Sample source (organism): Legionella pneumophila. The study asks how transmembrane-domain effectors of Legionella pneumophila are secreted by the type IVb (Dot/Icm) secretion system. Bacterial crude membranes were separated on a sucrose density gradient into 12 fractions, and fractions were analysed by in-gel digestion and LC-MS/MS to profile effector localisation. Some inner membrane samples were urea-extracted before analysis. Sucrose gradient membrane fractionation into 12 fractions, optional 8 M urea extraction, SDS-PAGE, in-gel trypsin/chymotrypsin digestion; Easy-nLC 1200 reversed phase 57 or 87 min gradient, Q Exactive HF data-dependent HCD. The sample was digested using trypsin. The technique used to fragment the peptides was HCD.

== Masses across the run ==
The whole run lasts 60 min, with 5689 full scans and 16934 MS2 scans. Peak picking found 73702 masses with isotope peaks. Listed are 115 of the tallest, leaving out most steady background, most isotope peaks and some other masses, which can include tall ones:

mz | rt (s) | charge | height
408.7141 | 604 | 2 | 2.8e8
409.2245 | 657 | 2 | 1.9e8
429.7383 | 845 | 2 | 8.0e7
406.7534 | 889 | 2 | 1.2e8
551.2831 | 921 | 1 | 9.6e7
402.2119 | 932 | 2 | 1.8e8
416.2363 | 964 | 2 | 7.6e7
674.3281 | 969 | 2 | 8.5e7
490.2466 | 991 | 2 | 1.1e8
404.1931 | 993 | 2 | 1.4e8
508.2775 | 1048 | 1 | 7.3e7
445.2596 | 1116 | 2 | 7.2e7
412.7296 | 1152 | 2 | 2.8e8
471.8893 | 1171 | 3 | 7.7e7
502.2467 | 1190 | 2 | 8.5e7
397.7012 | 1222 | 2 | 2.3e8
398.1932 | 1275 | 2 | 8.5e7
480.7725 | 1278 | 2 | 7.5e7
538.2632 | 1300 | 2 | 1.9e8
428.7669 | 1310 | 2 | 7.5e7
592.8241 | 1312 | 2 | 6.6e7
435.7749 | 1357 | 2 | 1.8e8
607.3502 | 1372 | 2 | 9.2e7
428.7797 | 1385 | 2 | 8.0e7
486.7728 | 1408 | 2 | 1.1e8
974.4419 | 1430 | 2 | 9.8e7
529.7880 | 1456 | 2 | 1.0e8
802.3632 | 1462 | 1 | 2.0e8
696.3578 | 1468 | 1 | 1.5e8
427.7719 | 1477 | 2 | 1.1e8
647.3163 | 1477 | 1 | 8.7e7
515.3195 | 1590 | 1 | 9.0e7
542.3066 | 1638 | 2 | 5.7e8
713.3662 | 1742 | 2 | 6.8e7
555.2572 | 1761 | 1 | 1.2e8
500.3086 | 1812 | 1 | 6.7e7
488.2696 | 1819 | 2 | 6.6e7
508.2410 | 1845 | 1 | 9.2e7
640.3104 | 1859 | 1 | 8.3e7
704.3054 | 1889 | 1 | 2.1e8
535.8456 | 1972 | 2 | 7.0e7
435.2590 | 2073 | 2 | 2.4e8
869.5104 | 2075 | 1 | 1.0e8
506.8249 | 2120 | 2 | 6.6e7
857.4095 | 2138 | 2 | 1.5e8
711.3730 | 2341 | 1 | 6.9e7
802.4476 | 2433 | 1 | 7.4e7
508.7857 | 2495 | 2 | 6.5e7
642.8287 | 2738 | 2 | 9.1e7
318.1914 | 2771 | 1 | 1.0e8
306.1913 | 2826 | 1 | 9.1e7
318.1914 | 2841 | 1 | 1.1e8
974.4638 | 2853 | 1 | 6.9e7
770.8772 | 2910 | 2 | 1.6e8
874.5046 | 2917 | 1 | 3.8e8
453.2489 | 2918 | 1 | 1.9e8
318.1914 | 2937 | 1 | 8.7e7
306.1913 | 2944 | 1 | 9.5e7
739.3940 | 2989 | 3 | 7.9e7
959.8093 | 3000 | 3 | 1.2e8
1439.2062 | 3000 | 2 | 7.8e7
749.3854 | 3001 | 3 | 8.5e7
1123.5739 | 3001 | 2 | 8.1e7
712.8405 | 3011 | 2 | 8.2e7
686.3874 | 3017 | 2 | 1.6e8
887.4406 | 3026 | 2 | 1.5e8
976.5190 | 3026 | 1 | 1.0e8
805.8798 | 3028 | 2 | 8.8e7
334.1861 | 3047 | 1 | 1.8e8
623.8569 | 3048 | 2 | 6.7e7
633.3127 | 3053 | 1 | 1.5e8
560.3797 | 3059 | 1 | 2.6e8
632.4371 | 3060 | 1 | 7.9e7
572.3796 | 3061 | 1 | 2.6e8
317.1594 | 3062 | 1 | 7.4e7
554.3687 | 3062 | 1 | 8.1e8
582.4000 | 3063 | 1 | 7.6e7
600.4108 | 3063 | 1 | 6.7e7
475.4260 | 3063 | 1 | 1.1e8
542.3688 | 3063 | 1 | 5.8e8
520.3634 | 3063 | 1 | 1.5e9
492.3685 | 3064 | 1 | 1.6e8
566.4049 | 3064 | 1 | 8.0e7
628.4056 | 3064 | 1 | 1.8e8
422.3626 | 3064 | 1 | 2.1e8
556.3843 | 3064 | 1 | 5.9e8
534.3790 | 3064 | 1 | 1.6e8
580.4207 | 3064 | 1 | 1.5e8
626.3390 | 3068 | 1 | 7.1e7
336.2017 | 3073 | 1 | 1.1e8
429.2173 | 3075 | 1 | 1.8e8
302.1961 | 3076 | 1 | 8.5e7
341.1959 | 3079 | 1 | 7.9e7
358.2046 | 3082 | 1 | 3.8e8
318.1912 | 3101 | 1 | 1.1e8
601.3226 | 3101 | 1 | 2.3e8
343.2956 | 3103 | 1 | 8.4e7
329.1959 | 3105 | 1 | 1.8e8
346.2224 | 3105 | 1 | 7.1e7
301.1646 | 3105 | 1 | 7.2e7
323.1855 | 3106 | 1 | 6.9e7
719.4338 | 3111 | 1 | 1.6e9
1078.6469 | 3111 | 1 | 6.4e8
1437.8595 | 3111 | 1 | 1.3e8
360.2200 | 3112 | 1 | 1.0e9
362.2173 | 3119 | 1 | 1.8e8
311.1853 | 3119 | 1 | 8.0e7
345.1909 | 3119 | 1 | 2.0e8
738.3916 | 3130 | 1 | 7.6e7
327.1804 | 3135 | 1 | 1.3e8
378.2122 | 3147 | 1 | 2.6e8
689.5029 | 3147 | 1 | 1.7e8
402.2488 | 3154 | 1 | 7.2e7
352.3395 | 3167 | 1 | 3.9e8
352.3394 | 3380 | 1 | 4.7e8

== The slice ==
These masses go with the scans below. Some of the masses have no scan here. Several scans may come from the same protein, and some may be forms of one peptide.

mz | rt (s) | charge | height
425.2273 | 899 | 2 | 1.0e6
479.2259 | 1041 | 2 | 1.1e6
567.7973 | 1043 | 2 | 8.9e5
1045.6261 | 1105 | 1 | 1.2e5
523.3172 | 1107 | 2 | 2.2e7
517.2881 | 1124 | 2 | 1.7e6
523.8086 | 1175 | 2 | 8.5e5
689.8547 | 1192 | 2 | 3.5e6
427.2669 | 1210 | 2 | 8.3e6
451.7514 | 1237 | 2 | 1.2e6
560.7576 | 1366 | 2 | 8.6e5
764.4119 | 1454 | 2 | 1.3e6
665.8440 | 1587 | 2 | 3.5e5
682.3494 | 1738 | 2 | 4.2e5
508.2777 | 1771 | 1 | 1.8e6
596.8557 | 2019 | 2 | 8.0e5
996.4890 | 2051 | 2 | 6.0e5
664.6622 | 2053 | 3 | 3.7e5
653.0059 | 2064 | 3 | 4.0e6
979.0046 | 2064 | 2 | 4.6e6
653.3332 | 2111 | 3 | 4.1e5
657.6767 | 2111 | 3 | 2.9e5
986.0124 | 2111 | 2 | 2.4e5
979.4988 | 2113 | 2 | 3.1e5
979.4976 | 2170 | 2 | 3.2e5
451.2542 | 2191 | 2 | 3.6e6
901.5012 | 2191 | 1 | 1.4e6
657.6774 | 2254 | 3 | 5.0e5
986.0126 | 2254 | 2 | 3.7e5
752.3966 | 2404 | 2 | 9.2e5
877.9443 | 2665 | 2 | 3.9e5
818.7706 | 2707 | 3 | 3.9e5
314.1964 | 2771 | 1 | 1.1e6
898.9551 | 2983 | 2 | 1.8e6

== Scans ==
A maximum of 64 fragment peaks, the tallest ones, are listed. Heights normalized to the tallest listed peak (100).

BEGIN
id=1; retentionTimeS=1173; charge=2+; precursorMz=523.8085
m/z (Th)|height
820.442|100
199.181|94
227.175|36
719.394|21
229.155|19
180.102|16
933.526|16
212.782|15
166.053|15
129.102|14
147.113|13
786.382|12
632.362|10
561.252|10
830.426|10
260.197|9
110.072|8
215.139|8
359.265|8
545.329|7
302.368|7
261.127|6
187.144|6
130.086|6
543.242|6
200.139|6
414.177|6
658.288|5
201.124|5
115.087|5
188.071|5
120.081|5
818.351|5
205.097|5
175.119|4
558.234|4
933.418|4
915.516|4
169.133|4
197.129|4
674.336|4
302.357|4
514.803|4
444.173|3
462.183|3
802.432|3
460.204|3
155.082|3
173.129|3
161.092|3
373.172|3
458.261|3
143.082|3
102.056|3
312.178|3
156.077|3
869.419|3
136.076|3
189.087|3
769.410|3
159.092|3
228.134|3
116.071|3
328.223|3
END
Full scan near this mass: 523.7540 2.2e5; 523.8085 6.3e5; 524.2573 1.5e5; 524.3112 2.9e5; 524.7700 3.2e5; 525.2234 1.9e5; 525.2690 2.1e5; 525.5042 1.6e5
Call: ILTSSGQ(deam)VIK (prob. 98%)
From: DotF (dotF, O54615)
Assigned peaks:
- y1-H2O, 129.102
- y1-NH3, 130.086
- y1, 147.113
- int TS-CO, 161.092
- int LT-CO, 187.144
- int TS, 189.087
- int LT-H2O, 197.129
- a2, 199.181
- int LT, 215.139
- b2, 227.175
- y2, 260.197
- b3, 328.223
- y3, 359.265
- int SGQ(deam)V, 373.172
- y9-H2O²⁺, 458.261
- parent-H2O²⁺, 514.803
- y5, 545.329
- y6, 632.362
- y7, 719.394
- b8-H2O, 769.410
- y8-H2O, 802.432
- y8, 820.442
- y9-H2O, 915.516
- y9, 933.526

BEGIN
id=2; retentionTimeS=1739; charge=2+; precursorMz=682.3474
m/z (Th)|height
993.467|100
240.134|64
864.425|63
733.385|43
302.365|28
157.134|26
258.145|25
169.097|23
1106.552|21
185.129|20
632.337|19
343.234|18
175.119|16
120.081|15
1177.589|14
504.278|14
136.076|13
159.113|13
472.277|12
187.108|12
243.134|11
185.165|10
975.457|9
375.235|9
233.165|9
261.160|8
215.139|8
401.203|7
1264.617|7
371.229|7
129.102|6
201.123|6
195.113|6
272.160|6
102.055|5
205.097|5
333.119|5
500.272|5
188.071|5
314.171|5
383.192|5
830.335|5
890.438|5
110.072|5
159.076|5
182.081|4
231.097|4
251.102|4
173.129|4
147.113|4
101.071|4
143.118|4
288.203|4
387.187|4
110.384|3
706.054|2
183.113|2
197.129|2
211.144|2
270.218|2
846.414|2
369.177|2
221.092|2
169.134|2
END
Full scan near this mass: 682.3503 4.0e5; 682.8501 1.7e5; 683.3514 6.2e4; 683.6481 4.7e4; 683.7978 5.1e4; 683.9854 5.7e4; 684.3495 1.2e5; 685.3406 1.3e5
Call: VSAIEMTQQ(deam)SLR (prob. 98%)
From: DotF (dotF, O54615)
Assigned peaks:
- imm. Q, 101.071
- imm. E, 102.055
- int AI-CO, 157.134
- int SA, 159.076
- a2, 159.113
- b2-H2O, 169.097
- int SL-CO, 173.129
- y1, 175.119
- int SL-H2O, 183.113
- int AI, 185.129
- b2, 187.108
- int SL, 201.123
- int IE-CO, 215.139
- b3-H2O, 240.134
- int IE, 243.134
- b3, 258.145
- int SAI, 272.160
- y2, 288.203
- int AIE, 314.171
- a4, 343.234
- b4, 371.229
- y3, 375.235
- int SAIE, 401.203
- a5, 472.277
- b5, 500.272
- y4, 504.278
- y5, 632.337
- y6, 733.385
- y7-H2O, 846.414
- y7, 864.425
- y8-H2O, 975.457
- y8, 993.467
- y9, 1106.552
- y10, 1177.589
- y11, 1264.617

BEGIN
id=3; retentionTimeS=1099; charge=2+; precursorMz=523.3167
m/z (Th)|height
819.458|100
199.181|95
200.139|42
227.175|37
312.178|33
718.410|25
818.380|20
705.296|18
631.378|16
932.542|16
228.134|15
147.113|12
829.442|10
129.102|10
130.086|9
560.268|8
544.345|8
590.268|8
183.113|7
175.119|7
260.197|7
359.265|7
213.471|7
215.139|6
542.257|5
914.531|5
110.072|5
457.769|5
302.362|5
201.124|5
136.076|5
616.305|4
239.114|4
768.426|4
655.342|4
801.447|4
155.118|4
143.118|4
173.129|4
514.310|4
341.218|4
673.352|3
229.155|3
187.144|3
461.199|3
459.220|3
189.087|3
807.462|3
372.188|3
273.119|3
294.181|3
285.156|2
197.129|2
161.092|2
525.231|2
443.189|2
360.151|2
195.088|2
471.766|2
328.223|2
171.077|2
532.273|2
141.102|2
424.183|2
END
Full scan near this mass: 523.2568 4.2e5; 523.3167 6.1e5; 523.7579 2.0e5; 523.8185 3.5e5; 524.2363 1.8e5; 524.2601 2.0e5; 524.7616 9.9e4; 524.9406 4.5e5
Relative to scan 1, this peptide measures about 0.98 Da lighter. Recurring here: scan 1's b2, b3, y1, y2 and y3. Moved by the same mass: that scan's y5 to 544.345, y6 to 631.378, y7 to 718.410, y8 to 819.458, y9 to 932.542.
Call: ILTSSGQVIK (prob. 99%)
From: DotF (dotF, O54615)
Assigned peaks:
- y1-H2O, 129.102
- y1-NH3, 130.086
- y1, 147.113
- int TS-CO, 161.092
- int TS-H2O, 171.077
- int LT-CO, 187.144
- int TS, 189.087
- int LT-H2O, 197.129
- a2, 199.181
- int QV-CO, 200.139
- int LT, 215.139
- b2, 227.175
- int QV, 228.134
- y2, 260.197
- int SGQ, 273.119
- int GQV, 285.156
- b3, 328.223
- int QVI, 341.218
- y3, 359.265
- int SSGQ, 360.151
- int SGQV, 372.188
- y9-H2O²⁺, 457.769
- parent-H2O²⁺, 514.310
- y5, 544.345
- y6, 631.378
- y7, 718.410
- b8-H2O, 768.426
- y8-H2O, 801.447
- y8, 819.458
- y9-H2O, 914.531
- y9, 932.542

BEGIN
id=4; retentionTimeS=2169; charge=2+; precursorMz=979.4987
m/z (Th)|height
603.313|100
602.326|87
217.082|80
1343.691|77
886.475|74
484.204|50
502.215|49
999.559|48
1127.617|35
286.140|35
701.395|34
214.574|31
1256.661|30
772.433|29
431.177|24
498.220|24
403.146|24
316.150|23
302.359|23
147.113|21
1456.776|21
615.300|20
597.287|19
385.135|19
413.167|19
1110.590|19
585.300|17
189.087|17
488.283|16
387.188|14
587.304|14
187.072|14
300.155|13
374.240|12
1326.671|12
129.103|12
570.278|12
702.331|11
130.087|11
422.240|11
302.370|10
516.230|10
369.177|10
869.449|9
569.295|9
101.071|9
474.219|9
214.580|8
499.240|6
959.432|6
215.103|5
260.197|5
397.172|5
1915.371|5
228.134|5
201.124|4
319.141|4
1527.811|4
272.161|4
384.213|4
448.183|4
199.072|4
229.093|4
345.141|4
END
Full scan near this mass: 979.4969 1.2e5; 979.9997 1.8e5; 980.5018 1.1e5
Call: SEVN(deam)ALSEQINAVNNNIK (prob. 99%)
From: DotF (dotF, O54615)
Assigned peaks:
- imm. Q, 101.071
- y1-H2O, 129.103
- y1-NH3, 130.087
- y1, 147.113
- int N(deam)A, 187.072
- a2, 189.087
- b2-H2O, 199.072
- int LS, 201.124
- int VN(deam), 215.103
- b2, 217.082
- int IN, 228.134
- int NN, 229.093
- y2, 260.197
- int ALS, 272.161
- int VN(deam)A, 286.140
- int N(deam)AL, 300.155
- b3, 316.150
- int SEQ, 345.141
- y3, 374.240
- int N(deam)ALS, 387.188
- b4-H2O, 413.167
- b4, 431.177
- a5, 474.219
- b5-H2O, 484.204
- y4, 488.283
- b5, 502.215
- y5-NH3, 585.300
- a6, 587.304
- b6-H2O, 597.287
- y5, 602.326
- b6, 615.300
- y6, 701.395
- b7, 702.331
- y7, 772.433
- y8-NH3, 869.449
- y8, 886.475
- b9, 959.432
- y9, 999.559
- y10-NH3, 1110.590
- y10, 1127.617
- y11, 1256.661
- y12-NH3, 1326.671
- y12, 1343.691
- y13, 1456.776
- y14, 1527.811

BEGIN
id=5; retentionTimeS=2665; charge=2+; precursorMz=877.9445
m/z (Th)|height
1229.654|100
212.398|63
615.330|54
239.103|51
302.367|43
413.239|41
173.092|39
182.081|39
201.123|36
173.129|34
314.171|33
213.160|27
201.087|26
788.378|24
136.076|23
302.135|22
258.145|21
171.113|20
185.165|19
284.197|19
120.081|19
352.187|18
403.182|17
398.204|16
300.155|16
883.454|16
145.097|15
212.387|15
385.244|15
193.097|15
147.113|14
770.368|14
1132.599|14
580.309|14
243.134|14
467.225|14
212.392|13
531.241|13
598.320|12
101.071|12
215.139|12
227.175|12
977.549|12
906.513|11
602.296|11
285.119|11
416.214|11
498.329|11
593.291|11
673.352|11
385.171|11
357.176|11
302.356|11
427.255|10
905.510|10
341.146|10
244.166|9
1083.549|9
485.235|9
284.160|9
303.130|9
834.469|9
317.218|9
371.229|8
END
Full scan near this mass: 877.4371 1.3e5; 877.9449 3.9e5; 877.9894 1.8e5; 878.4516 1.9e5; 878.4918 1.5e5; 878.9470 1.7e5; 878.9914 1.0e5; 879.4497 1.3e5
Call: TAETQSGILSNTLSIGY (prob. 99%)
From: Phosphatase (JBJ86_01250, A0AAN5PFH2)
Assigned peaks:
- imm. Q, 101.071
- imm. Y, 136.076
- a2, 145.097
- b2, 173.092
- y1, 182.081
- y2, 239.103
- int SGI, 258.145
- int GIL, 284.197
- int SNT-H2O, 285.119
- b3, 302.135
- int SNT, 303.130
- y3, 352.187
- int SGIL, 371.229
- b4-H2O, 385.171
- b4, 403.182
- int LSNT, 416.214
- b5, 531.241
- b8-H2O, 770.368
- b8, 788.378
- b9-H2O, 883.454

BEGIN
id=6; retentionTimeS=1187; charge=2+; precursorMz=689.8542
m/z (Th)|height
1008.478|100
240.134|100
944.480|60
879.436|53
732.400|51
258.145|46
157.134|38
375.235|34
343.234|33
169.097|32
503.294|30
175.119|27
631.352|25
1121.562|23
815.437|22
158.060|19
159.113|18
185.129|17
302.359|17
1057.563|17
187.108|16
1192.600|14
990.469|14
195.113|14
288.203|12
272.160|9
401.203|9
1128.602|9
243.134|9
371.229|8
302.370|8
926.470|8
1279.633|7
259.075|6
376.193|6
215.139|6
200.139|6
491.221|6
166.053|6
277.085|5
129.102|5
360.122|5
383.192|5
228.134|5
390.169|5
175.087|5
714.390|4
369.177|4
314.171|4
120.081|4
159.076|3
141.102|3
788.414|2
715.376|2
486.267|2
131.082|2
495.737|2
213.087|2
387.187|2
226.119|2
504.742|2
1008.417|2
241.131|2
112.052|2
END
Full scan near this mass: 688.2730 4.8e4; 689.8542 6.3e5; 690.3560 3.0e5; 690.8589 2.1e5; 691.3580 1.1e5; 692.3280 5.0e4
Compared with scan 2, the neutral mass is about 15.01 Da heavier. Recurring here: that scan's b2, b3, b4, y1, y2 and y3. Moved by the same mass: scan 2's y7 to 879.436, y8 to 1008.478, y9 to 1121.562, y10 to 1192.600, y11 to 1279.633.
Call: VSAIEM(ox)TQQSLR (prob. 99%)
From: DotF (dotF, O54615)
Assigned peaks:
- int SA-CO, 131.082
- int AI-CO, 157.134
- int SA, 159.076
- a2, 159.113
- b2-H2O, 169.097
- y1, 175.119
- int AI, 185.129
- b2, 187.108
- int IE-CO, 215.139
- b3-H2O, 240.134
- int IE, 243.134
- b3, 258.145
- int EM(ox)-H2O, 259.075
- int SAI, 272.160
- int EM(ox), 277.085
- y2, 288.203
- int AIE, 314.171
- a4, 343.234
- b4, 371.229
- y3, 375.235
- int IEM(ox), 390.169
- int SAIE, 401.203
- y4-NH3, 486.267
- int IEM(ox)T, 491.221
- y8-H2O²⁺, 495.737
- y4, 503.294
- y8²⁺, 504.742
- y5, 631.352
- y6-H2O, 714.390
- y6-NH3, 715.376
- y6, 732.400
- y7-CH4SO, 815.437
- y7, 879.436
- y8-CH4SO, 944.480
- y8-H2O, 990.469
- y8, 1008.478
- y9-CH4SO, 1057.563
- y9, 1121.562
- y10-CH4SO, 1128.602
- y10, 1192.600
- y11, 1279.633

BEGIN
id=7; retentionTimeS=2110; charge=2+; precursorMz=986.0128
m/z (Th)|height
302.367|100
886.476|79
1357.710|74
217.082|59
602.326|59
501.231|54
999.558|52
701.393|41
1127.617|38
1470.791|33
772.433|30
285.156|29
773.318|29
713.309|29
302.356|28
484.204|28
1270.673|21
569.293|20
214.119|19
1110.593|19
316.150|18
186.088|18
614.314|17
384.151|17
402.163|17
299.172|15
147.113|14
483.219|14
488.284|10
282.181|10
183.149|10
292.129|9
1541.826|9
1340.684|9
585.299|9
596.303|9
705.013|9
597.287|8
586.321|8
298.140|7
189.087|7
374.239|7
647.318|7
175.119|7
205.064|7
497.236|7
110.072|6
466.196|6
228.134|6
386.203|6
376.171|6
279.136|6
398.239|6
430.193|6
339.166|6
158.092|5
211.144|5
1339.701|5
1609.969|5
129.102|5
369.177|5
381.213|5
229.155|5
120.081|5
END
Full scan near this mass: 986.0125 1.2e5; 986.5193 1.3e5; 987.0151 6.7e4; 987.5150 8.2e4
Compared with scan 4, the neutral mass is about 13.03 Da heavier. Shared peaks include scan 4's y3, y4, y5, y6, y7, y8, y9 and y10.
Call: SEVNALSE(me)QINAVNNNIK (prob. 90%)
From: DotF (dotF, O54615)
Assigned peaks:
- y1-H2O, 129.102
- y1, 147.113
- int NA-CO, 158.092
- int NA, 186.088
- a2, 189.087
- int VN, 214.119
- b2, 217.082
- int IN, 228.134
- int VNA, 285.156
- b3-H2O, 298.140
- int NAL, 299.172
- b3, 316.150
- y3, 374.239
- int NALS, 386.203
- int VNAL, 398.239
- b4, 430.193
- b5-H2O, 483.219
- b5-NH3, 484.204
- y4, 488.284
- b5, 501.231
- y5-NH3, 585.299
- a6, 586.321
- b6-H2O, 596.303
- b6-NH3, 597.287
- y5, 602.326
- b6, 614.314
- y6, 701.393
- y7, 772.433
- y8, 886.476
- y9, 999.558
- y10-NH3, 1110.593
- y10, 1127.617
- y11, 1270.673
- y12-H2O, 1339.701
- y12-NH3, 1340.684
- y12, 1357.710
- y13, 1470.791
- y14, 1541.826

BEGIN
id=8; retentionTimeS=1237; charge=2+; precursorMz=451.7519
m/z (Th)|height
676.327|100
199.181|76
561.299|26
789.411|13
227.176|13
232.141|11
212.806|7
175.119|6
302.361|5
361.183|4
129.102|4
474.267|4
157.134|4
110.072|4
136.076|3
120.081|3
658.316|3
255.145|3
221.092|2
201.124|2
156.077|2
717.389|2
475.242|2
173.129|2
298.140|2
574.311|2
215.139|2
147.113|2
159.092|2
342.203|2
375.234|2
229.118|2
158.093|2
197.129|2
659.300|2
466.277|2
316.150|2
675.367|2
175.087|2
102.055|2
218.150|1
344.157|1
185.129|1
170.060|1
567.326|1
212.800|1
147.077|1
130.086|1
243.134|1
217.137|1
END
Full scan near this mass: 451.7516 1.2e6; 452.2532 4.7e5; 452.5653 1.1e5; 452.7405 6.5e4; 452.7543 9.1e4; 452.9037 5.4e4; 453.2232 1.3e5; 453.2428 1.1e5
Call: LIDSLQ(deam)GR (prob. 99%)
From: DotF (dotF, O54615)
Assigned peaks:
- y1-NH3, 158.093
- int SL-CO, 173.129
- y1, 175.119
- a2, 199.181
- int SL, 201.124
- int LQ(deam)-CO, 215.139
- b2, 227.176
- int ID, 229.118
- y2, 232.141
- int LQ(deam), 243.134
- int IDS-H2O, 298.140
- int IDS, 316.150
- b3, 342.203
- y3-NH3, 344.157
- y3, 361.183
- y4, 474.267
- y5, 561.299
- y6-H2O, 658.316
- y6-NH3, 659.300
- y6, 676.327
- y7, 789.411

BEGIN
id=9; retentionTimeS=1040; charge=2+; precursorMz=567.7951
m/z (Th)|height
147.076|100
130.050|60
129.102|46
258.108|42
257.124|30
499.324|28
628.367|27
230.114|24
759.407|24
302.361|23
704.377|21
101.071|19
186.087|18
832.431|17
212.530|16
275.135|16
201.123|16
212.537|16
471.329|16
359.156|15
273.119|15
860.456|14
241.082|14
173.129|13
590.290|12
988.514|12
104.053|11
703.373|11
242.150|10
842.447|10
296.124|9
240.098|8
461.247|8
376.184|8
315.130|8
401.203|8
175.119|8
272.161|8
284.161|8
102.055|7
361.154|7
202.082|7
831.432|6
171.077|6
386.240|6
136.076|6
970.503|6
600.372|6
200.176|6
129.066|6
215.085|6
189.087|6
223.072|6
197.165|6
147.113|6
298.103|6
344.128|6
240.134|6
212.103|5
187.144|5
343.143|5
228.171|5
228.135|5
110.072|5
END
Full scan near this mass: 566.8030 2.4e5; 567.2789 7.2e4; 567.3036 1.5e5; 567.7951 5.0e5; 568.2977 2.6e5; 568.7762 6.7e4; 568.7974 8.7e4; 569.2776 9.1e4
Call: KVSAIEMTQQ (prob. 99%)
From: DotF (dotF, O54615)
Assigned peaks:
- imm. Q, 101.071
- imm. E, 102.055
- imm. M, 104.053
- y1-H2O, 129.066
- y1-NH3, 130.050
- y1, 147.076
- a2, 200.176
- int TQ-H2O, 212.103
- b2, 228.171
- int TQ, 230.114
- y2-H2O, 257.124
- y2-NH3, 258.108
- int SAI, 272.161
- y2, 275.135
- int MTQ-H2O, 343.143
- y3-NH3, 359.156
- int MTQ, 361.154
- y3, 376.184
- b4, 386.240
- int SAIE, 401.203
- a5, 471.329
- b5, 499.324
- a6, 600.372
- b6, 628.367
- b7, 759.407
- b8-H2O, 842.447
- b8, 860.456
- b9-H2O, 970.503
- b9, 988.514

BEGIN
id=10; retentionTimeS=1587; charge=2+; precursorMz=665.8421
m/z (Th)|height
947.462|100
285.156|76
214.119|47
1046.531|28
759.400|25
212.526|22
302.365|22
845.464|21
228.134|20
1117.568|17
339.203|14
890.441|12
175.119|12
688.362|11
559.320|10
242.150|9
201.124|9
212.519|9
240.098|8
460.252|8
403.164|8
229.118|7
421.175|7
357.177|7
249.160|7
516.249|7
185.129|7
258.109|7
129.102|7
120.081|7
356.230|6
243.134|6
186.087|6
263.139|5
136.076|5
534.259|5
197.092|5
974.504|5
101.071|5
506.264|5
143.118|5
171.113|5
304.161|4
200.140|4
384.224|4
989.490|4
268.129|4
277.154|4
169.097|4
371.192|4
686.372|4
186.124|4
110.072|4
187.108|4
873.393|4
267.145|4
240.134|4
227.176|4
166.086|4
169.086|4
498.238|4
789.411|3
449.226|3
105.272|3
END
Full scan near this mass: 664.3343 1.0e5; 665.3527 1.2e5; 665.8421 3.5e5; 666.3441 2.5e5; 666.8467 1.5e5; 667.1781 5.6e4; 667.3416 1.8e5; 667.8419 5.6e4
Call: VNAVGMAEVGVER (prob. 99%)
From: Phosphatase (JBJ86_01250, A0AAN5PFH2)
Assigned peaks:
- int AV-CO, 143.118
- int AV, 171.113
- y1, 175.119
- int NA, 186.087
- a2, 186.124
- b2-NH3, 197.092
- int EV-CO, 201.124
- b2, 214.119
- int AVG, 228.134
- int EV, 229.118
- b3-H2O, 267.145
- b3-NH3, 268.129
- b3, 285.156
- y2, 304.161
- a4, 356.230
- int AEVG, 357.177
- b4, 384.224
- y4, 460.252
- y5, 559.320
- y6, 688.362
- y7, 759.400
- y8, 890.441
- y9, 947.462
- y10, 1046.531
- y11, 1117.568

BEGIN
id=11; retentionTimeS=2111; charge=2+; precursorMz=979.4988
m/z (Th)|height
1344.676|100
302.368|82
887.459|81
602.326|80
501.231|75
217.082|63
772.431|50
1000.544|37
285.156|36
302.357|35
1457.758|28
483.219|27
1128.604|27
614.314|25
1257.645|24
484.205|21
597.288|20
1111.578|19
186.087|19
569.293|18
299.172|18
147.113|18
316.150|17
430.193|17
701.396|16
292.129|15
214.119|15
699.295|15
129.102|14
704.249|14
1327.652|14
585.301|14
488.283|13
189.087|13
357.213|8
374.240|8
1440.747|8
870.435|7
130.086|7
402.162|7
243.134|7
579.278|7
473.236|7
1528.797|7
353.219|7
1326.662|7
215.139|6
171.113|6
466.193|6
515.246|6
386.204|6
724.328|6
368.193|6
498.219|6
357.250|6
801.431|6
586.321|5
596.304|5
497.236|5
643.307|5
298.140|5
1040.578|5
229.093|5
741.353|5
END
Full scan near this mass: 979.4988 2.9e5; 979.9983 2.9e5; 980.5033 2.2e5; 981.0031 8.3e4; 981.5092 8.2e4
The same precursor as scan 4. A modification may sit on another residue here, which would move the fragments between the two sites. The peaks in common include scan 4's b2, b3, y1, y3, y4, y5, y6 and y7.
Call: SEVNALSEQIN(deam)AVNNNIK (prob. 99%)
From: DotF (dotF, O54615)
Assigned peaks:
- y1-H2O, 129.102
- y1-NH3, 130.086
- y1, 147.113
- int AV, 171.113
- int NA, 186.087
- a2, 189.087
- int VN, 214.119
- b2, 217.082
- int NN, 229.093
- int VNA, 285.156
- b3-H2O, 298.140
- int NAL, 299.172
- b3, 316.150
- y3-NH3, 357.213
- y3, 374.240
- int NALS, 386.204
- b4, 430.193
- a5, 473.236
- b5-H2O, 483.219
- b5-NH3, 484.205
- y4, 488.283
- b5, 501.231
- y5-NH3, 585.301
- a6, 586.321
- b6-H2O, 596.304
- b6-NH3, 597.288
- y5, 602.326
- b6, 614.314
- y6, 701.396
- y7, 772.431
- y8-NH3, 870.435
- y8, 887.459
- y9, 1000.544
- y10-NH3, 1111.578
- y10, 1128.604
- y11, 1257.645
- y12-H2O, 1326.662
- y12-NH3, 1327.652
- y12, 1344.676
- y13-NH3, 1440.747
- y13, 1457.758
- y14, 1528.797

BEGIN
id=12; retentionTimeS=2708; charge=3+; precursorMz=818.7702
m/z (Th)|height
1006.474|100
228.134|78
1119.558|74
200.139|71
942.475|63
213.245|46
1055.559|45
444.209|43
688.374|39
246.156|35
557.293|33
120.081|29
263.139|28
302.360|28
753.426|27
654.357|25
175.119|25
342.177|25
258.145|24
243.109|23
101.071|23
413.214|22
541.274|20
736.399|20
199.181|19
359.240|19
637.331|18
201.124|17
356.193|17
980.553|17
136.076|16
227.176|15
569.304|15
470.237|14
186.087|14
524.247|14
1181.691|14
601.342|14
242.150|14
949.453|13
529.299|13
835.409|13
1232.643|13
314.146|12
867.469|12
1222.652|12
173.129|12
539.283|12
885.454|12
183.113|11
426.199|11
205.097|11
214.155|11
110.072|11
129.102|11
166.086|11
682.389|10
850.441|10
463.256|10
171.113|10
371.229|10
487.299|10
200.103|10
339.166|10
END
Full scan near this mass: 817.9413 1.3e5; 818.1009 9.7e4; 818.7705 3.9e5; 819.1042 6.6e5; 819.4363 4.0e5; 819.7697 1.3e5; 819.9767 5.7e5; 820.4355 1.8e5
Call: NLNAQIVNLNQIIGNM(ox)SNQIAR (prob. 99%)
From: DotF (dotF, O54615)
Assigned peaks:
- imm. Q, 101.071
- int IG, 171.113
- y1, 175.119
- int NA, 186.087
- int II-CO, 199.181
- int AQ, 200.103
- a2, 200.139
- int QI-CO, 214.155
- int II, 227.176
- b2, 228.134
- int QI, 242.150
- int NQ, 243.109
- y2, 246.156
- int NAQ, 314.146
- b3, 342.177
- int LNQ, 356.193
- y3, 359.240
- b4, 413.214
- int NLNQ, 470.237
- y4, 487.299
- b5-NH3, 524.247
- b5, 541.274
- y5, 601.342
- b6-NH3, 637.331
- b6, 654.357
- y6, 688.374
- b7-NH3, 736.399
- b7, 753.426
- y7, 835.409
- b8-NH3, 850.441
- b8, 867.469
- y8-CH4SO, 885.454
- y9-CH4SO, 942.475
- y8, 949.453
- b9, 980.553
- y9, 1006.474
- y10-CH4SO, 1055.559
- y10, 1119.558
- b11, 1222.652
- y11, 1232.643

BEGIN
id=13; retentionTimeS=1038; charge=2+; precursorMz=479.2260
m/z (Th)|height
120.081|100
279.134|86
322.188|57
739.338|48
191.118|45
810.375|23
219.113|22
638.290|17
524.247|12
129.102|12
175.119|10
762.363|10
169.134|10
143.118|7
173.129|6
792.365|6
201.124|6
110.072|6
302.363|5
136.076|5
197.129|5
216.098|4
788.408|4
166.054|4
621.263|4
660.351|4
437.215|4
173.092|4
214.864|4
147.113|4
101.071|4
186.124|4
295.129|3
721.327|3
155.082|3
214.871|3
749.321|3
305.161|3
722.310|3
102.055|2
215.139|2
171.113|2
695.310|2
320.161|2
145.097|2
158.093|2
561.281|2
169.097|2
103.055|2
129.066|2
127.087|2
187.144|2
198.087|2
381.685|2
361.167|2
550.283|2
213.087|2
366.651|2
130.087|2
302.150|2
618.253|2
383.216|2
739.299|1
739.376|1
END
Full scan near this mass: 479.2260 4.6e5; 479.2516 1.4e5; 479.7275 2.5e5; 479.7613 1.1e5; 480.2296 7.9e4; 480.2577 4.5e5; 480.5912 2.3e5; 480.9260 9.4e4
Call: FATNSDFR (prob. 99%)
From: Phosphatase (JBJ86_01250, A0AAN5PFH2)
Assigned peaks:
- imm. F, 120.081
- int AT-CO, 145.097
- int AT-H2O, 155.082
- y1-NH3, 158.093
- int AT, 173.092
- y1, 175.119
- a2, 191.118
- int TN-H2O, 198.087
- int TN, 216.098
- b2, 219.113
- b3-H2O, 302.150
- y2-NH3, 305.161
- b3, 320.161
- y2, 322.188
- y6-H2O²⁺, 361.167
- y3, 437.215
- y4, 524.247
- b6-H2O, 618.253
- y5-NH3, 621.263
- y5, 638.290
- y6-H2O, 721.327
- y6-NH3, 722.310
- y6, 739.338
- y7-H2O, 792.365
- y7, 810.375

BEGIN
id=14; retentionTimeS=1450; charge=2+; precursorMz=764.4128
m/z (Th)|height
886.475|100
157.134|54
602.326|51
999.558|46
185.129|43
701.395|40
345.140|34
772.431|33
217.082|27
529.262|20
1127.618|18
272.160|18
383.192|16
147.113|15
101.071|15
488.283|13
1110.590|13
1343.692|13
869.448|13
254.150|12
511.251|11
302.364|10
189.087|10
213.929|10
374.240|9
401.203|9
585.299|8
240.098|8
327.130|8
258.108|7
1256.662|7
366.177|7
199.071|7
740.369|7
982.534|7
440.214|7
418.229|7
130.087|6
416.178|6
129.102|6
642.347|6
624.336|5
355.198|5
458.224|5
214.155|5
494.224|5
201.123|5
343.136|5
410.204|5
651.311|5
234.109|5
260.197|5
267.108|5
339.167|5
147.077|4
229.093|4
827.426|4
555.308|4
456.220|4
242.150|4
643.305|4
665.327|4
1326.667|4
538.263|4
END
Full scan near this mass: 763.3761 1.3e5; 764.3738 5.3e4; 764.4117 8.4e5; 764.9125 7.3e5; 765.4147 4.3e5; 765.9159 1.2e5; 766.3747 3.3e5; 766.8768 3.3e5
Compared with scan 4, the neutral mass is about 430.17 Da lighter. The peaks in common include scan 4's y5, y6, y7, y8, y9, y10, y11 and y12. Shifted by that mass: that scan's b6 to 185.129 (b2 here), b7 to 272.160 (b3 here), b9 to 529.262 (b5 here).
Call: ALSEQINAVNNNIK (prob. 99%)
From: DotF (dotF, O54615)
Assigned peaks:
- imm. Q, 101.071
- y1-H2O, 129.102
- y1-NH3, 130.087
- y1, 147.113
- a2, 157.134
- b2, 185.129
- int SE-CO, 189.087
- int SE-H2O, 199.071
- int LS, 201.123
- int QI-CO, 214.155
- int SE, 217.082
- int NN, 229.093
- int EQ-H2O, 240.098
- int QI, 242.150
- b3-H2O, 254.150
- int EQ, 258.108
- y2, 260.197
- b3, 272.160
- int SEQ-H2O, 327.130
- int NNN, 343.136
- int SEQ, 345.140
- y3, 374.240
- b4-H2O, 383.192
- b4, 401.203
- int NNNI, 456.220
- int LSEQ, 458.224
- y4, 488.283
- b5-H2O, 511.251
- b5, 529.262
- y5-NH3, 585.299
- y5, 602.326
- b6-H2O, 624.336
- b6, 642.347
- y6, 701.395
- y7, 772.431
- b8, 827.426
- y8-NH3, 869.448
- y8, 886.475
- y9-NH3, 982.534
- y9, 999.558
- y10-NH3, 1110.590
- y10, 1127.618
- y11, 1256.662
- y12-NH3, 1326.667
- y12, 1343.692

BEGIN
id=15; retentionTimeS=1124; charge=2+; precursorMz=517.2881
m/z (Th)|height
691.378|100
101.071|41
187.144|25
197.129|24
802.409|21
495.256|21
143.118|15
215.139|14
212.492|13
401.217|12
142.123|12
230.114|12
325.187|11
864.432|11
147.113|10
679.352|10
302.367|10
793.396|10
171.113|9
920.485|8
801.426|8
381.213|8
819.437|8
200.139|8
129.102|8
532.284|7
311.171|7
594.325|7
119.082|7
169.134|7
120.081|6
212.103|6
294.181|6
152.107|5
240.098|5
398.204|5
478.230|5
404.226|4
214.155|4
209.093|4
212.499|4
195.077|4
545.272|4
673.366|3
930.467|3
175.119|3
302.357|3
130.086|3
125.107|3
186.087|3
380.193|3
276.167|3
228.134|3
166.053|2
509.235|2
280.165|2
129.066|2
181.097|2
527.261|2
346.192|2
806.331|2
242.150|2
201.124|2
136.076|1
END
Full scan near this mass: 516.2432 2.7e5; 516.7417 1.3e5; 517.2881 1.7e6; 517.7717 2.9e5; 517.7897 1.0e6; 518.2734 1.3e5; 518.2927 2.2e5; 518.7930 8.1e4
Call: LTQPVNSFK (prob. 99%)
From: Phosphatase (JBJ86_01250, A0AAN5PFH2)
Assigned peaks:
- imm. Q, 101.071
- imm. F, 120.081
- y1-H2O, 129.102
- y1-NH3, 130.086
- y1, 147.113
- a2, 187.144
- b2-H2O, 197.129
- int TQ-H2O, 212.103
- b2, 215.139
- int TQ, 230.114
- y2, 294.181
- int PVN, 311.171
- b3-H2O, 325.187
- y6²⁺, 346.192
- y3, 381.213
- int PVNS, 398.204
- y7-H2O²⁺, 401.217
- y4-NH3, 478.230
- y4, 495.256
- int PVNSF, 545.272
- y5, 594.325
- y6-H2O, 673.366
- y6, 691.378
- y7-H2O, 801.426
- y7-NH3, 802.409
- y7, 819.437
- y8, 920.485

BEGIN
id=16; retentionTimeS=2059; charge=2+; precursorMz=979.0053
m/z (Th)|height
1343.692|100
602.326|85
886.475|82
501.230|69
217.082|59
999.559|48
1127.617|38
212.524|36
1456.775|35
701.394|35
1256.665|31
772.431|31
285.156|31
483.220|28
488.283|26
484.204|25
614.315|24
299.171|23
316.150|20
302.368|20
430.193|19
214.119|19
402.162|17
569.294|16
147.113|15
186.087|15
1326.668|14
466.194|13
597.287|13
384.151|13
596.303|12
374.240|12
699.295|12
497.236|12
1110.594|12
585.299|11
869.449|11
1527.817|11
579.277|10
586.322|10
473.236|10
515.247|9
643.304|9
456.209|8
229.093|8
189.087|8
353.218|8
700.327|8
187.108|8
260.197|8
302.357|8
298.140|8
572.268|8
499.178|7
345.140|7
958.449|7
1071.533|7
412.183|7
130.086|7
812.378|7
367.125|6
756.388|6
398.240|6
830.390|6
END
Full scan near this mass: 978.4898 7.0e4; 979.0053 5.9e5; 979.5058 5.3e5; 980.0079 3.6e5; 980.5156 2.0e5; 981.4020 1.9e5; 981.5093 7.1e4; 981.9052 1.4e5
Relative to scan 4, this peptide measures about 0.99 Da lighter. The peaks in common include that scan's y7, y8, y9, y10, y11, y12, y13 and y14. Moved by the same mass: scan 4's b4 to 430.193, b5 to 501.230, b6 to 614.315, b9 to 958.449.
Call: SEVNALSEQINAVNNNIK (prob. 99%)
From: DotF (dotF, O54615)
Assigned peaks:
- y1-NH3, 130.086
- y1, 147.113
- int NA, 186.087
- a2, 189.087
- int VN, 214.119
- b2, 217.082
- int NN, 229.093
- y2, 260.197
- int VNA, 285.156
- b3-H2O, 298.140
- int NAL, 299.171
- b3, 316.150
- int SEQ, 345.140
- y3, 374.240
- int VNAL, 398.240
- b4-H2O, 412.183
- b4, 430.193
- a5, 473.236
- b5-H2O, 483.220
- b5-NH3, 484.204
- y4, 488.283
- b5, 501.230
- y5-NH3, 585.299
- a6, 586.322
- b6-H2O, 596.303
- b6-NH3, 597.287
- y5, 602.326
- b6, 614.315
- y6, 701.394
- y7, 772.431
- b8-H2O, 812.378
- b8, 830.390
- y8-NH3, 869.449
- y8, 886.475
- b9, 958.449
- y9, 999.559
- b10, 1071.533
- y10-NH3, 1110.594
- y10, 1127.617
- y11, 1256.665
- y12-NH3, 1326.668
- y12, 1343.692
- y13, 1456.775
- y14, 1527.817

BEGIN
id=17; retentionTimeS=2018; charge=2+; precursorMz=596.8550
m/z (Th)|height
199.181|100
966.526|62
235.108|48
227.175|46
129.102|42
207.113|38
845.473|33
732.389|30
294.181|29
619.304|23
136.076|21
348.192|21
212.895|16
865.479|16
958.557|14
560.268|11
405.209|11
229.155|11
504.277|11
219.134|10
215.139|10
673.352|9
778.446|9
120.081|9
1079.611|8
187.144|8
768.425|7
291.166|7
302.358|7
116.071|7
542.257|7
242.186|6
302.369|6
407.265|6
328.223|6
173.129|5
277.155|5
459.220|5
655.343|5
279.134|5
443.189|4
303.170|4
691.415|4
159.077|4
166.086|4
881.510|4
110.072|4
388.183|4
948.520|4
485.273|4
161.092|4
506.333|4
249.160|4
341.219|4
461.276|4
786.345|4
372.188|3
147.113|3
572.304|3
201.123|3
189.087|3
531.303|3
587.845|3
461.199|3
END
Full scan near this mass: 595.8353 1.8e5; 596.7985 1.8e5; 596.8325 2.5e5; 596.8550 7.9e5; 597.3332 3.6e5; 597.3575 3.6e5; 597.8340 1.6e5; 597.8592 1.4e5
Against scan 3, this peptide measures about 147.08 Da heavier. Shared peaks include that scan's b2 and b3. Shifted by that mass: scan 3's y1 to 294.181 (y2 here), y2 to 407.265 (y3 here), y3 to 506.333 (y4 here), y5 to 691.415 (y6 here), y6 to 778.446 (y7 here).
Call: ILTSSGQVIKF (prob. 90%)
From: DotF (dotF, O54615)
Assigned peaks:
- imm. F, 120.081
- int TS-CO, 161.092
- y1, 166.086
- int LT-CO, 187.144
- int TS, 189.087
- a2, 199.181
- int LT, 215.139
- b2, 227.175
- int IK, 242.186
- y2-NH3, 277.155
- y2, 294.181
- b3, 328.223
- int QVI, 341.219
- int SGQV, 372.188
- y3, 407.265
- y4, 506.333
- y10-H2O²⁺, 531.303
- parent-H2O²⁺, 587.845
- y6, 691.415
- b8-H2O, 768.425
- y7, 778.446
- y8, 865.479
- b9-H2O, 881.510
- y9-H2O, 948.520
- y9, 966.526
- y10, 1079.611

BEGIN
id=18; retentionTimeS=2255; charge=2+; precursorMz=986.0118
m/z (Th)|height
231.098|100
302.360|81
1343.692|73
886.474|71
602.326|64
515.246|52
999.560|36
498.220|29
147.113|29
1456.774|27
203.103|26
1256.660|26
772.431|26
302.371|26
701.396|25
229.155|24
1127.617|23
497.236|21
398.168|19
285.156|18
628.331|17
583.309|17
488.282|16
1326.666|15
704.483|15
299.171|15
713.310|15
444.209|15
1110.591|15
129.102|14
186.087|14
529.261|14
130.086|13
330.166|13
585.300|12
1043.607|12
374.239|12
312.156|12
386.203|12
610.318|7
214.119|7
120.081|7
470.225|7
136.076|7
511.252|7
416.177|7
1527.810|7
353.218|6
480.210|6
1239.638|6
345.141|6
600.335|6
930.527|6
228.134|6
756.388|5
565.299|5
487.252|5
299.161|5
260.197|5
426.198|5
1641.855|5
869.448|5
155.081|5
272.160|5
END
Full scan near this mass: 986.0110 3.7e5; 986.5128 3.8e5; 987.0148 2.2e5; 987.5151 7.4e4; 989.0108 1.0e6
Same precursor as scan 7, but 2 min later. A modification may sit on another residue here, which would move the fragments between the two sites. Recurring here: that scan's y3, y4, y5, y6, y7, y8, y9 and y10.
Call: SE(me)VNALSEQINAVNNNIK (prob. 90%)
From: DotF (dotF, O54615)
Assigned peaks:
- y1-H2O, 129.102
- y1-NH3, 130.086
- y1, 147.113
- int NA, 186.087
- a2, 203.103
- int VN, 214.119
- int IN, 228.134
- b2, 231.098
- y2, 260.197
- int ALS, 272.160
- int VNA, 285.156
- int NAL, 299.171
- b3-H2O, 312.156
- b3, 330.166
- int SEQ, 345.141
- y3, 374.239
- int NALS, 386.203
- b4-H2O, 426.198
- b4, 444.209
- a5, 487.252
- y4, 488.282
- b5-H2O, 497.236
- b5-NH3, 498.220
- b5, 515.246
- y5-NH3, 585.300
- a6, 600.335
- y5, 602.326
- b6-H2O, 610.318
- b6, 628.331
- y6, 701.396
- y7, 772.431
- y8-NH3, 869.448
- y8, 886.474
- y9, 999.560
- y10-NH3, 1110.591
- y10, 1127.617
- y11-NH3, 1239.638
- y11, 1256.660
- y12-NH3, 1326.666
- y12, 1343.692
- y13, 1456.774
- y14, 1527.810
- y15, 1641.855

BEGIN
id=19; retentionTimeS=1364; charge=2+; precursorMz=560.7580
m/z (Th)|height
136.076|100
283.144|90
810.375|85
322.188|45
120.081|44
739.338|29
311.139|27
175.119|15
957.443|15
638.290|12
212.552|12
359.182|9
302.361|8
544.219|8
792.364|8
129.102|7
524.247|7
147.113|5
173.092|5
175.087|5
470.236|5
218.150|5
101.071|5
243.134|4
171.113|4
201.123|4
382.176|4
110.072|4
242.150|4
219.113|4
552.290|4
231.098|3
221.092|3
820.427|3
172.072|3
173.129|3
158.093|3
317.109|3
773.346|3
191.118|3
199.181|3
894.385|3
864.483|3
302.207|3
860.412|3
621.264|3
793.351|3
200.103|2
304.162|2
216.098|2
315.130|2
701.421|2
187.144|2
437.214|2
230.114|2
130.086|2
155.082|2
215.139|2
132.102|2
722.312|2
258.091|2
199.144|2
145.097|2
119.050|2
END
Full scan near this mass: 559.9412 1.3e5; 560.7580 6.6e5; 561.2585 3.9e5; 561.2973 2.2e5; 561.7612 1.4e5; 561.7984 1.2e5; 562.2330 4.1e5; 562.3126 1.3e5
Compared with scan 13, this peptide measures about 163.06 Da heavier. Shared peaks include scan 13's y1, y2, y3, y4, y5, y6 and y7. Moved by the same mass: that scan's b2 to 382.176 (b3 here).
Call: YFATNSDFR (prob. 99%)
From: Phosphatase (JBJ86_01250, A0AAN5PFH2)
Assigned peaks:
- imm. F, 120.081
- imm. Y, 136.076
- int AT-CO, 145.097
- int AT-H2O, 155.082
- y1-NH3, 158.093
- int AT, 173.092
- y1, 175.119
- int FA-CO, 191.118
- int TN, 216.098
- int FA, 219.113
- a2, 283.144
- b2, 311.139
- int NSD, 317.109
- y2, 322.188
- b3, 382.176
- y3, 437.214
- y4, 524.247
- y5-NH3, 621.264
- y5, 638.290
- y6-NH3, 722.312
- y6, 739.338
- y7-H2O, 792.364
- y7-NH3, 793.351
- y7, 810.375
- y8, 957.443

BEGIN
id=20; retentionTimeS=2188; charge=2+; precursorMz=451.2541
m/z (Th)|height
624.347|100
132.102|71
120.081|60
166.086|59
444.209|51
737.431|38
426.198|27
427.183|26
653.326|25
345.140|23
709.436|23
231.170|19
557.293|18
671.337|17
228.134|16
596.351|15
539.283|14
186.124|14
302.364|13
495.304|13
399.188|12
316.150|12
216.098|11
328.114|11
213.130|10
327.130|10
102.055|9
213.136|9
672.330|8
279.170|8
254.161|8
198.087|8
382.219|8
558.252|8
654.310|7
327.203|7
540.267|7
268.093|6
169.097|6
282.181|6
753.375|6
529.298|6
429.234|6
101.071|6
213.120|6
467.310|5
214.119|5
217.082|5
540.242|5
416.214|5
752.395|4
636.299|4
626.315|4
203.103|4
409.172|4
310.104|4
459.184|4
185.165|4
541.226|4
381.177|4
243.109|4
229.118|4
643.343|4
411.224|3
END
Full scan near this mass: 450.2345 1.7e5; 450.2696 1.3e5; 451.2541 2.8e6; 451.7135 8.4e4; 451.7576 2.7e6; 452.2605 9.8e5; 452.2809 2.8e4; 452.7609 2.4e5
Call: QSEVINVL (prob. 99%)
From: DotF (dotF, O54615)
Assigned peaks:
- a1, 101.071
- imm. E, 102.055
- y1, 132.102
- b2-H2O, 198.087
- b2, 216.098
- y2, 231.170
- int SEV, 316.150
- b3-H2O, 327.130
- y3-H2O, 327.203
- b3-NH3, 328.114
- b3, 345.140
- a4, 416.214
- b4-H2O, 426.198
- b4-NH3, 427.183
- int SEVI, 429.234
- b4, 444.209
- a5, 529.298
- b5-H2O, 539.283
- b5-NH3, 540.267
- b5, 557.293
- a6, 643.343
- b6-H2O, 653.326
- b6-NH3, 654.310
- b6, 671.337
- b7-H2O, 752.395
- b7-NH3, 753.375

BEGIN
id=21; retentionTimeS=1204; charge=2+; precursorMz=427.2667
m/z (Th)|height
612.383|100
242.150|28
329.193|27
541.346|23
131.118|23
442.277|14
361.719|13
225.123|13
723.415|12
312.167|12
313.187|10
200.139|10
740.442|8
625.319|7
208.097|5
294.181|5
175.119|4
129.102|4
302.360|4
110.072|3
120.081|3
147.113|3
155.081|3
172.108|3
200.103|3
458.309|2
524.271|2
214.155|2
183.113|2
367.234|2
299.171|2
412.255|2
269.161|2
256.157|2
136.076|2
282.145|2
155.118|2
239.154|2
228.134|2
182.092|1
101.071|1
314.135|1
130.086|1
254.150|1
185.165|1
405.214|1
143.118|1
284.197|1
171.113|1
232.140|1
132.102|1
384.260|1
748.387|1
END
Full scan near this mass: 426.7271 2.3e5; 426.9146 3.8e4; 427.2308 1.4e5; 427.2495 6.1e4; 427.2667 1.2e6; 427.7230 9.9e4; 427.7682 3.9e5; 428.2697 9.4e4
Call: IQAVIPGR (prob. 99%)
From: DotF (dotF, O54615)
Assigned peaks:
- imm. Q, 101.071
- int AV-CO, 143.118
- int PG, 155.081
- int AV, 171.113
- int QA-CO, 172.108
- y1, 175.119
- int QA, 200.103
- a2, 214.155
- b2-NH3, 225.123
- y2, 232.140
- b2, 242.150
- int AVI, 284.197
- int QAV, 299.171
- y3-NH3, 312.167
- b3, 313.187
- y3, 329.193
- int VIPG, 367.234
- a4, 384.260
- b4, 412.255
- y4, 442.277
- y5, 541.346
- y6, 612.383
- y7-NH3, 723.415
- y7, 740.442

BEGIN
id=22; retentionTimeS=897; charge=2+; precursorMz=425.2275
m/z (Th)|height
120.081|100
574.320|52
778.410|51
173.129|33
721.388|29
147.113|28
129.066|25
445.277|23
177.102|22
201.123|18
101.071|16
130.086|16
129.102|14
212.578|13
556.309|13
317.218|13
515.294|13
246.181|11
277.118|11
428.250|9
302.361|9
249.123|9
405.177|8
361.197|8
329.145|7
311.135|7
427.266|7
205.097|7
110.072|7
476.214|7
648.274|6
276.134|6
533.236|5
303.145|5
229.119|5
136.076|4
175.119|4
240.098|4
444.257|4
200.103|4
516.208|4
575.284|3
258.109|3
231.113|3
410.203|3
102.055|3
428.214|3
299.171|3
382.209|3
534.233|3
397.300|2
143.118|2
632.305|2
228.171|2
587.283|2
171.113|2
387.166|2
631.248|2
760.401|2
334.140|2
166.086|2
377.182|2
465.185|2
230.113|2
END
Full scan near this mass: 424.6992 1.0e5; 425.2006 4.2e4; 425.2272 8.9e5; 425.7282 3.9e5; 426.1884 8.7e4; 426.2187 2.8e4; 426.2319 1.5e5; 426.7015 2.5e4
Call: AGFEQAVK (prob. 99%)
From: Phosphatase (JBJ86_01250, A0AAN5PFH2)
Assigned peaks:
- a2, 101.071
- imm. E, 102.055
- imm. F, 120.081
- b2, 129.066
- y1-H2O, 129.102
- y1-NH3, 130.086
- int AV-CO, 143.118
- y1, 147.113
- int AV, 171.113
- int GF-CO, 177.102
- int QA, 200.103
- int GF, 205.097
- y2-H2O, 228.171
- int EQ-CO, 230.113
- int EQ-H2O, 240.098
- y2, 246.181
- int FE-CO, 249.123
- int EQ, 258.109
- b3, 276.134
- int FE, 277.118
- int QAV, 299.171
- int EQA-H2O, 311.135
- y3, 317.218
- int EQA, 329.145
- int GFE, 334.140
- y6²⁺, 361.197
- a4, 377.182
- b4-H2O, 387.166
- b4, 405.177
- y4-H2O, 427.266
- int EQAV, 428.214
- y4-NH3, 428.250
- y4, 445.277
- int FEQA, 476.214
- b5-NH3, 516.208
- b5, 533.236
- y5-H2O, 556.309
- y5, 574.320
- y6, 721.388
- y7-H2O, 760.401
- y7, 778.410

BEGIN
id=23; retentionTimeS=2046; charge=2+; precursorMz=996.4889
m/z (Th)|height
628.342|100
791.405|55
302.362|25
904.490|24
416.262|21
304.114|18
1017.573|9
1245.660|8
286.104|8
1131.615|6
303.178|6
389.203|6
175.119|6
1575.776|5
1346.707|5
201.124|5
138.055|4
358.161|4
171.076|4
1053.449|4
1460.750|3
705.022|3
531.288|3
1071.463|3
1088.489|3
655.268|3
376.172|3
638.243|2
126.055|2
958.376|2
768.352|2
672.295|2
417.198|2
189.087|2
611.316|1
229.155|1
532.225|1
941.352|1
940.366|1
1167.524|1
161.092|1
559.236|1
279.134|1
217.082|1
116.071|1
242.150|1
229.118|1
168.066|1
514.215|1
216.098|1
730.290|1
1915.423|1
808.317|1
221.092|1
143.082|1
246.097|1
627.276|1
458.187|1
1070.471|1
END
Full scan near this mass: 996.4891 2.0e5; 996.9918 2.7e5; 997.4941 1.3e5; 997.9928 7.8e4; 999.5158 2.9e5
Call: STDIDNTNNLLYPDIQR (prob. 99%)
From: Phosphatase (JBJ86_01250, A0AAN5PFH2)
Assigned peaks:
- a2, 161.092
- b2-H2O, 171.076
- y1, 175.119
- b2, 189.087
- int DI-CO, 201.124
- int NT, 216.098
- int TD, 217.082
- int DI, 229.118
- int IQ, 242.150
- b3-H2O, 286.104
- y2, 303.178
- b3, 304.114
- a4, 389.203
- y3, 416.262
- b4, 417.198
- int DIDN, 458.187
- b5-H2O, 514.215
- y4, 531.288
- b5, 532.225
- y5-NH3, 611.316
- y5, 628.342
- b7-NH3, 730.290
- y6, 791.405
- y7, 904.490
- b9-NH3, 958.376
- y8, 1017.573
- b10-H2O, 1070.471
- b10-NH3, 1071.463
- b10, 1088.489
- y9, 1131.615
- y10, 1245.660
- y11, 1346.707
- y12, 1460.750
- y13, 1575.776

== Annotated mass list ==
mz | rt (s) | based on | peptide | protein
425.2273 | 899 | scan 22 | AGFEQAVK | Phosphatase (A0AAN5PFH2)
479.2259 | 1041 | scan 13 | FATNSDFR | Phosphatase (A0AAN5PFH2)
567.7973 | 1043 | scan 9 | KVSAIEMTQQ | dotF
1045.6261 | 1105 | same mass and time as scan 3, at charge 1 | ILTSSGQVIK | dotF
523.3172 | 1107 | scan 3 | ILTSSGQVIK | dotF
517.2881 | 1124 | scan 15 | LTQPVNSFK | Phosphatase (A0AAN5PFH2)
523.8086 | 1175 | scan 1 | ILTSSGQ(deam)VIK | dotF
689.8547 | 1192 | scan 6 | VSAIEM(ox)TQQSLR | dotF
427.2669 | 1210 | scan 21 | IQAVIPGR | dotF
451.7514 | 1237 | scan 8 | LIDSLQ(deam)GR | dotF
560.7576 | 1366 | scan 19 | YFATNSDFR | Phosphatase (A0AAN5PFH2)
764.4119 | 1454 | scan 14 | ALSEQINAVNNNIK | dotF
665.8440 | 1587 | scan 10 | VNAVGMAEVGVER | Phosphatase (A0AAN5PFH2)
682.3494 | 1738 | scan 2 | VSAIEMTQQ(deam)SLR | dotF
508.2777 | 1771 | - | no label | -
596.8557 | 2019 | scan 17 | ILTSSGQVIKF | dotF
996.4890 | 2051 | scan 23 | STDIDNTNNLLYPDIQR | Phosphatase (A0AAN5PFH2)
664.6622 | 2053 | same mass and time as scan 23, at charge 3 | STDIDNTNNLLYPDIQR | Phosphatase (A0AAN5PFH2)
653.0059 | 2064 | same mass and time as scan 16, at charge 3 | SEVNALSEQINAVNNNIK | dotF
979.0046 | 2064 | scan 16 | SEVNALSEQINAVNNNIK | dotF
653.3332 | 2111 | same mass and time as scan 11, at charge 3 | SEVNALSEQIN(deam)AVNNNIK | dotF
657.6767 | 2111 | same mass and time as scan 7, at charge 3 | SEVNALSE(me)QINAVNNNIK | dotF
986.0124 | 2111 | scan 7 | SEVNALSE(me)QINAVNNNIK | dotF
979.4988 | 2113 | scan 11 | SEVNALSEQIN(deam)AVNNNIK | dotF
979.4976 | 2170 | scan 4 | SEVN(deam)ALSEQINAVNNNIK | dotF
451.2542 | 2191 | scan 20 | QSEVINVL | dotF
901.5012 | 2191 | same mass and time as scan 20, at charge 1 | QSEVINVL | dotF
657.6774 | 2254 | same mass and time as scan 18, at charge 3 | SE(me)VNALSEQINAVNNNIK | dotF
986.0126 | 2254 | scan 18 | SE(me)VNALSEQINAVNNNIK | dotF
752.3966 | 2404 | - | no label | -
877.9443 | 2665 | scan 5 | TAETQSGILSNTLSIGY | Phosphatase (A0AAN5PFH2)
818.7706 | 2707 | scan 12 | NLNAQIVNLNQIIGNM(ox)SNQIAR | dotF
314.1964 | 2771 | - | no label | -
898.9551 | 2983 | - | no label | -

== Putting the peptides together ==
- Scans 1, 2, 3, 4, 6, 7, 8, 9, 11, 12, 14, 16, 17, 18, 20 and 21: 10 peptides of DotF (dotF, O54615). These scans cover residues 127-187, 212-219 and 246-264 of its 269 residues.
- Scans 5, 10, 13, 15, 19, 22 and 23: 7 peptides of Phosphatase (JBJ86_01250, A0AAN5PFH2). These scans cover residues 4-16, 133-149, 172-188, 230-246 and 253-261 of its 278 residues.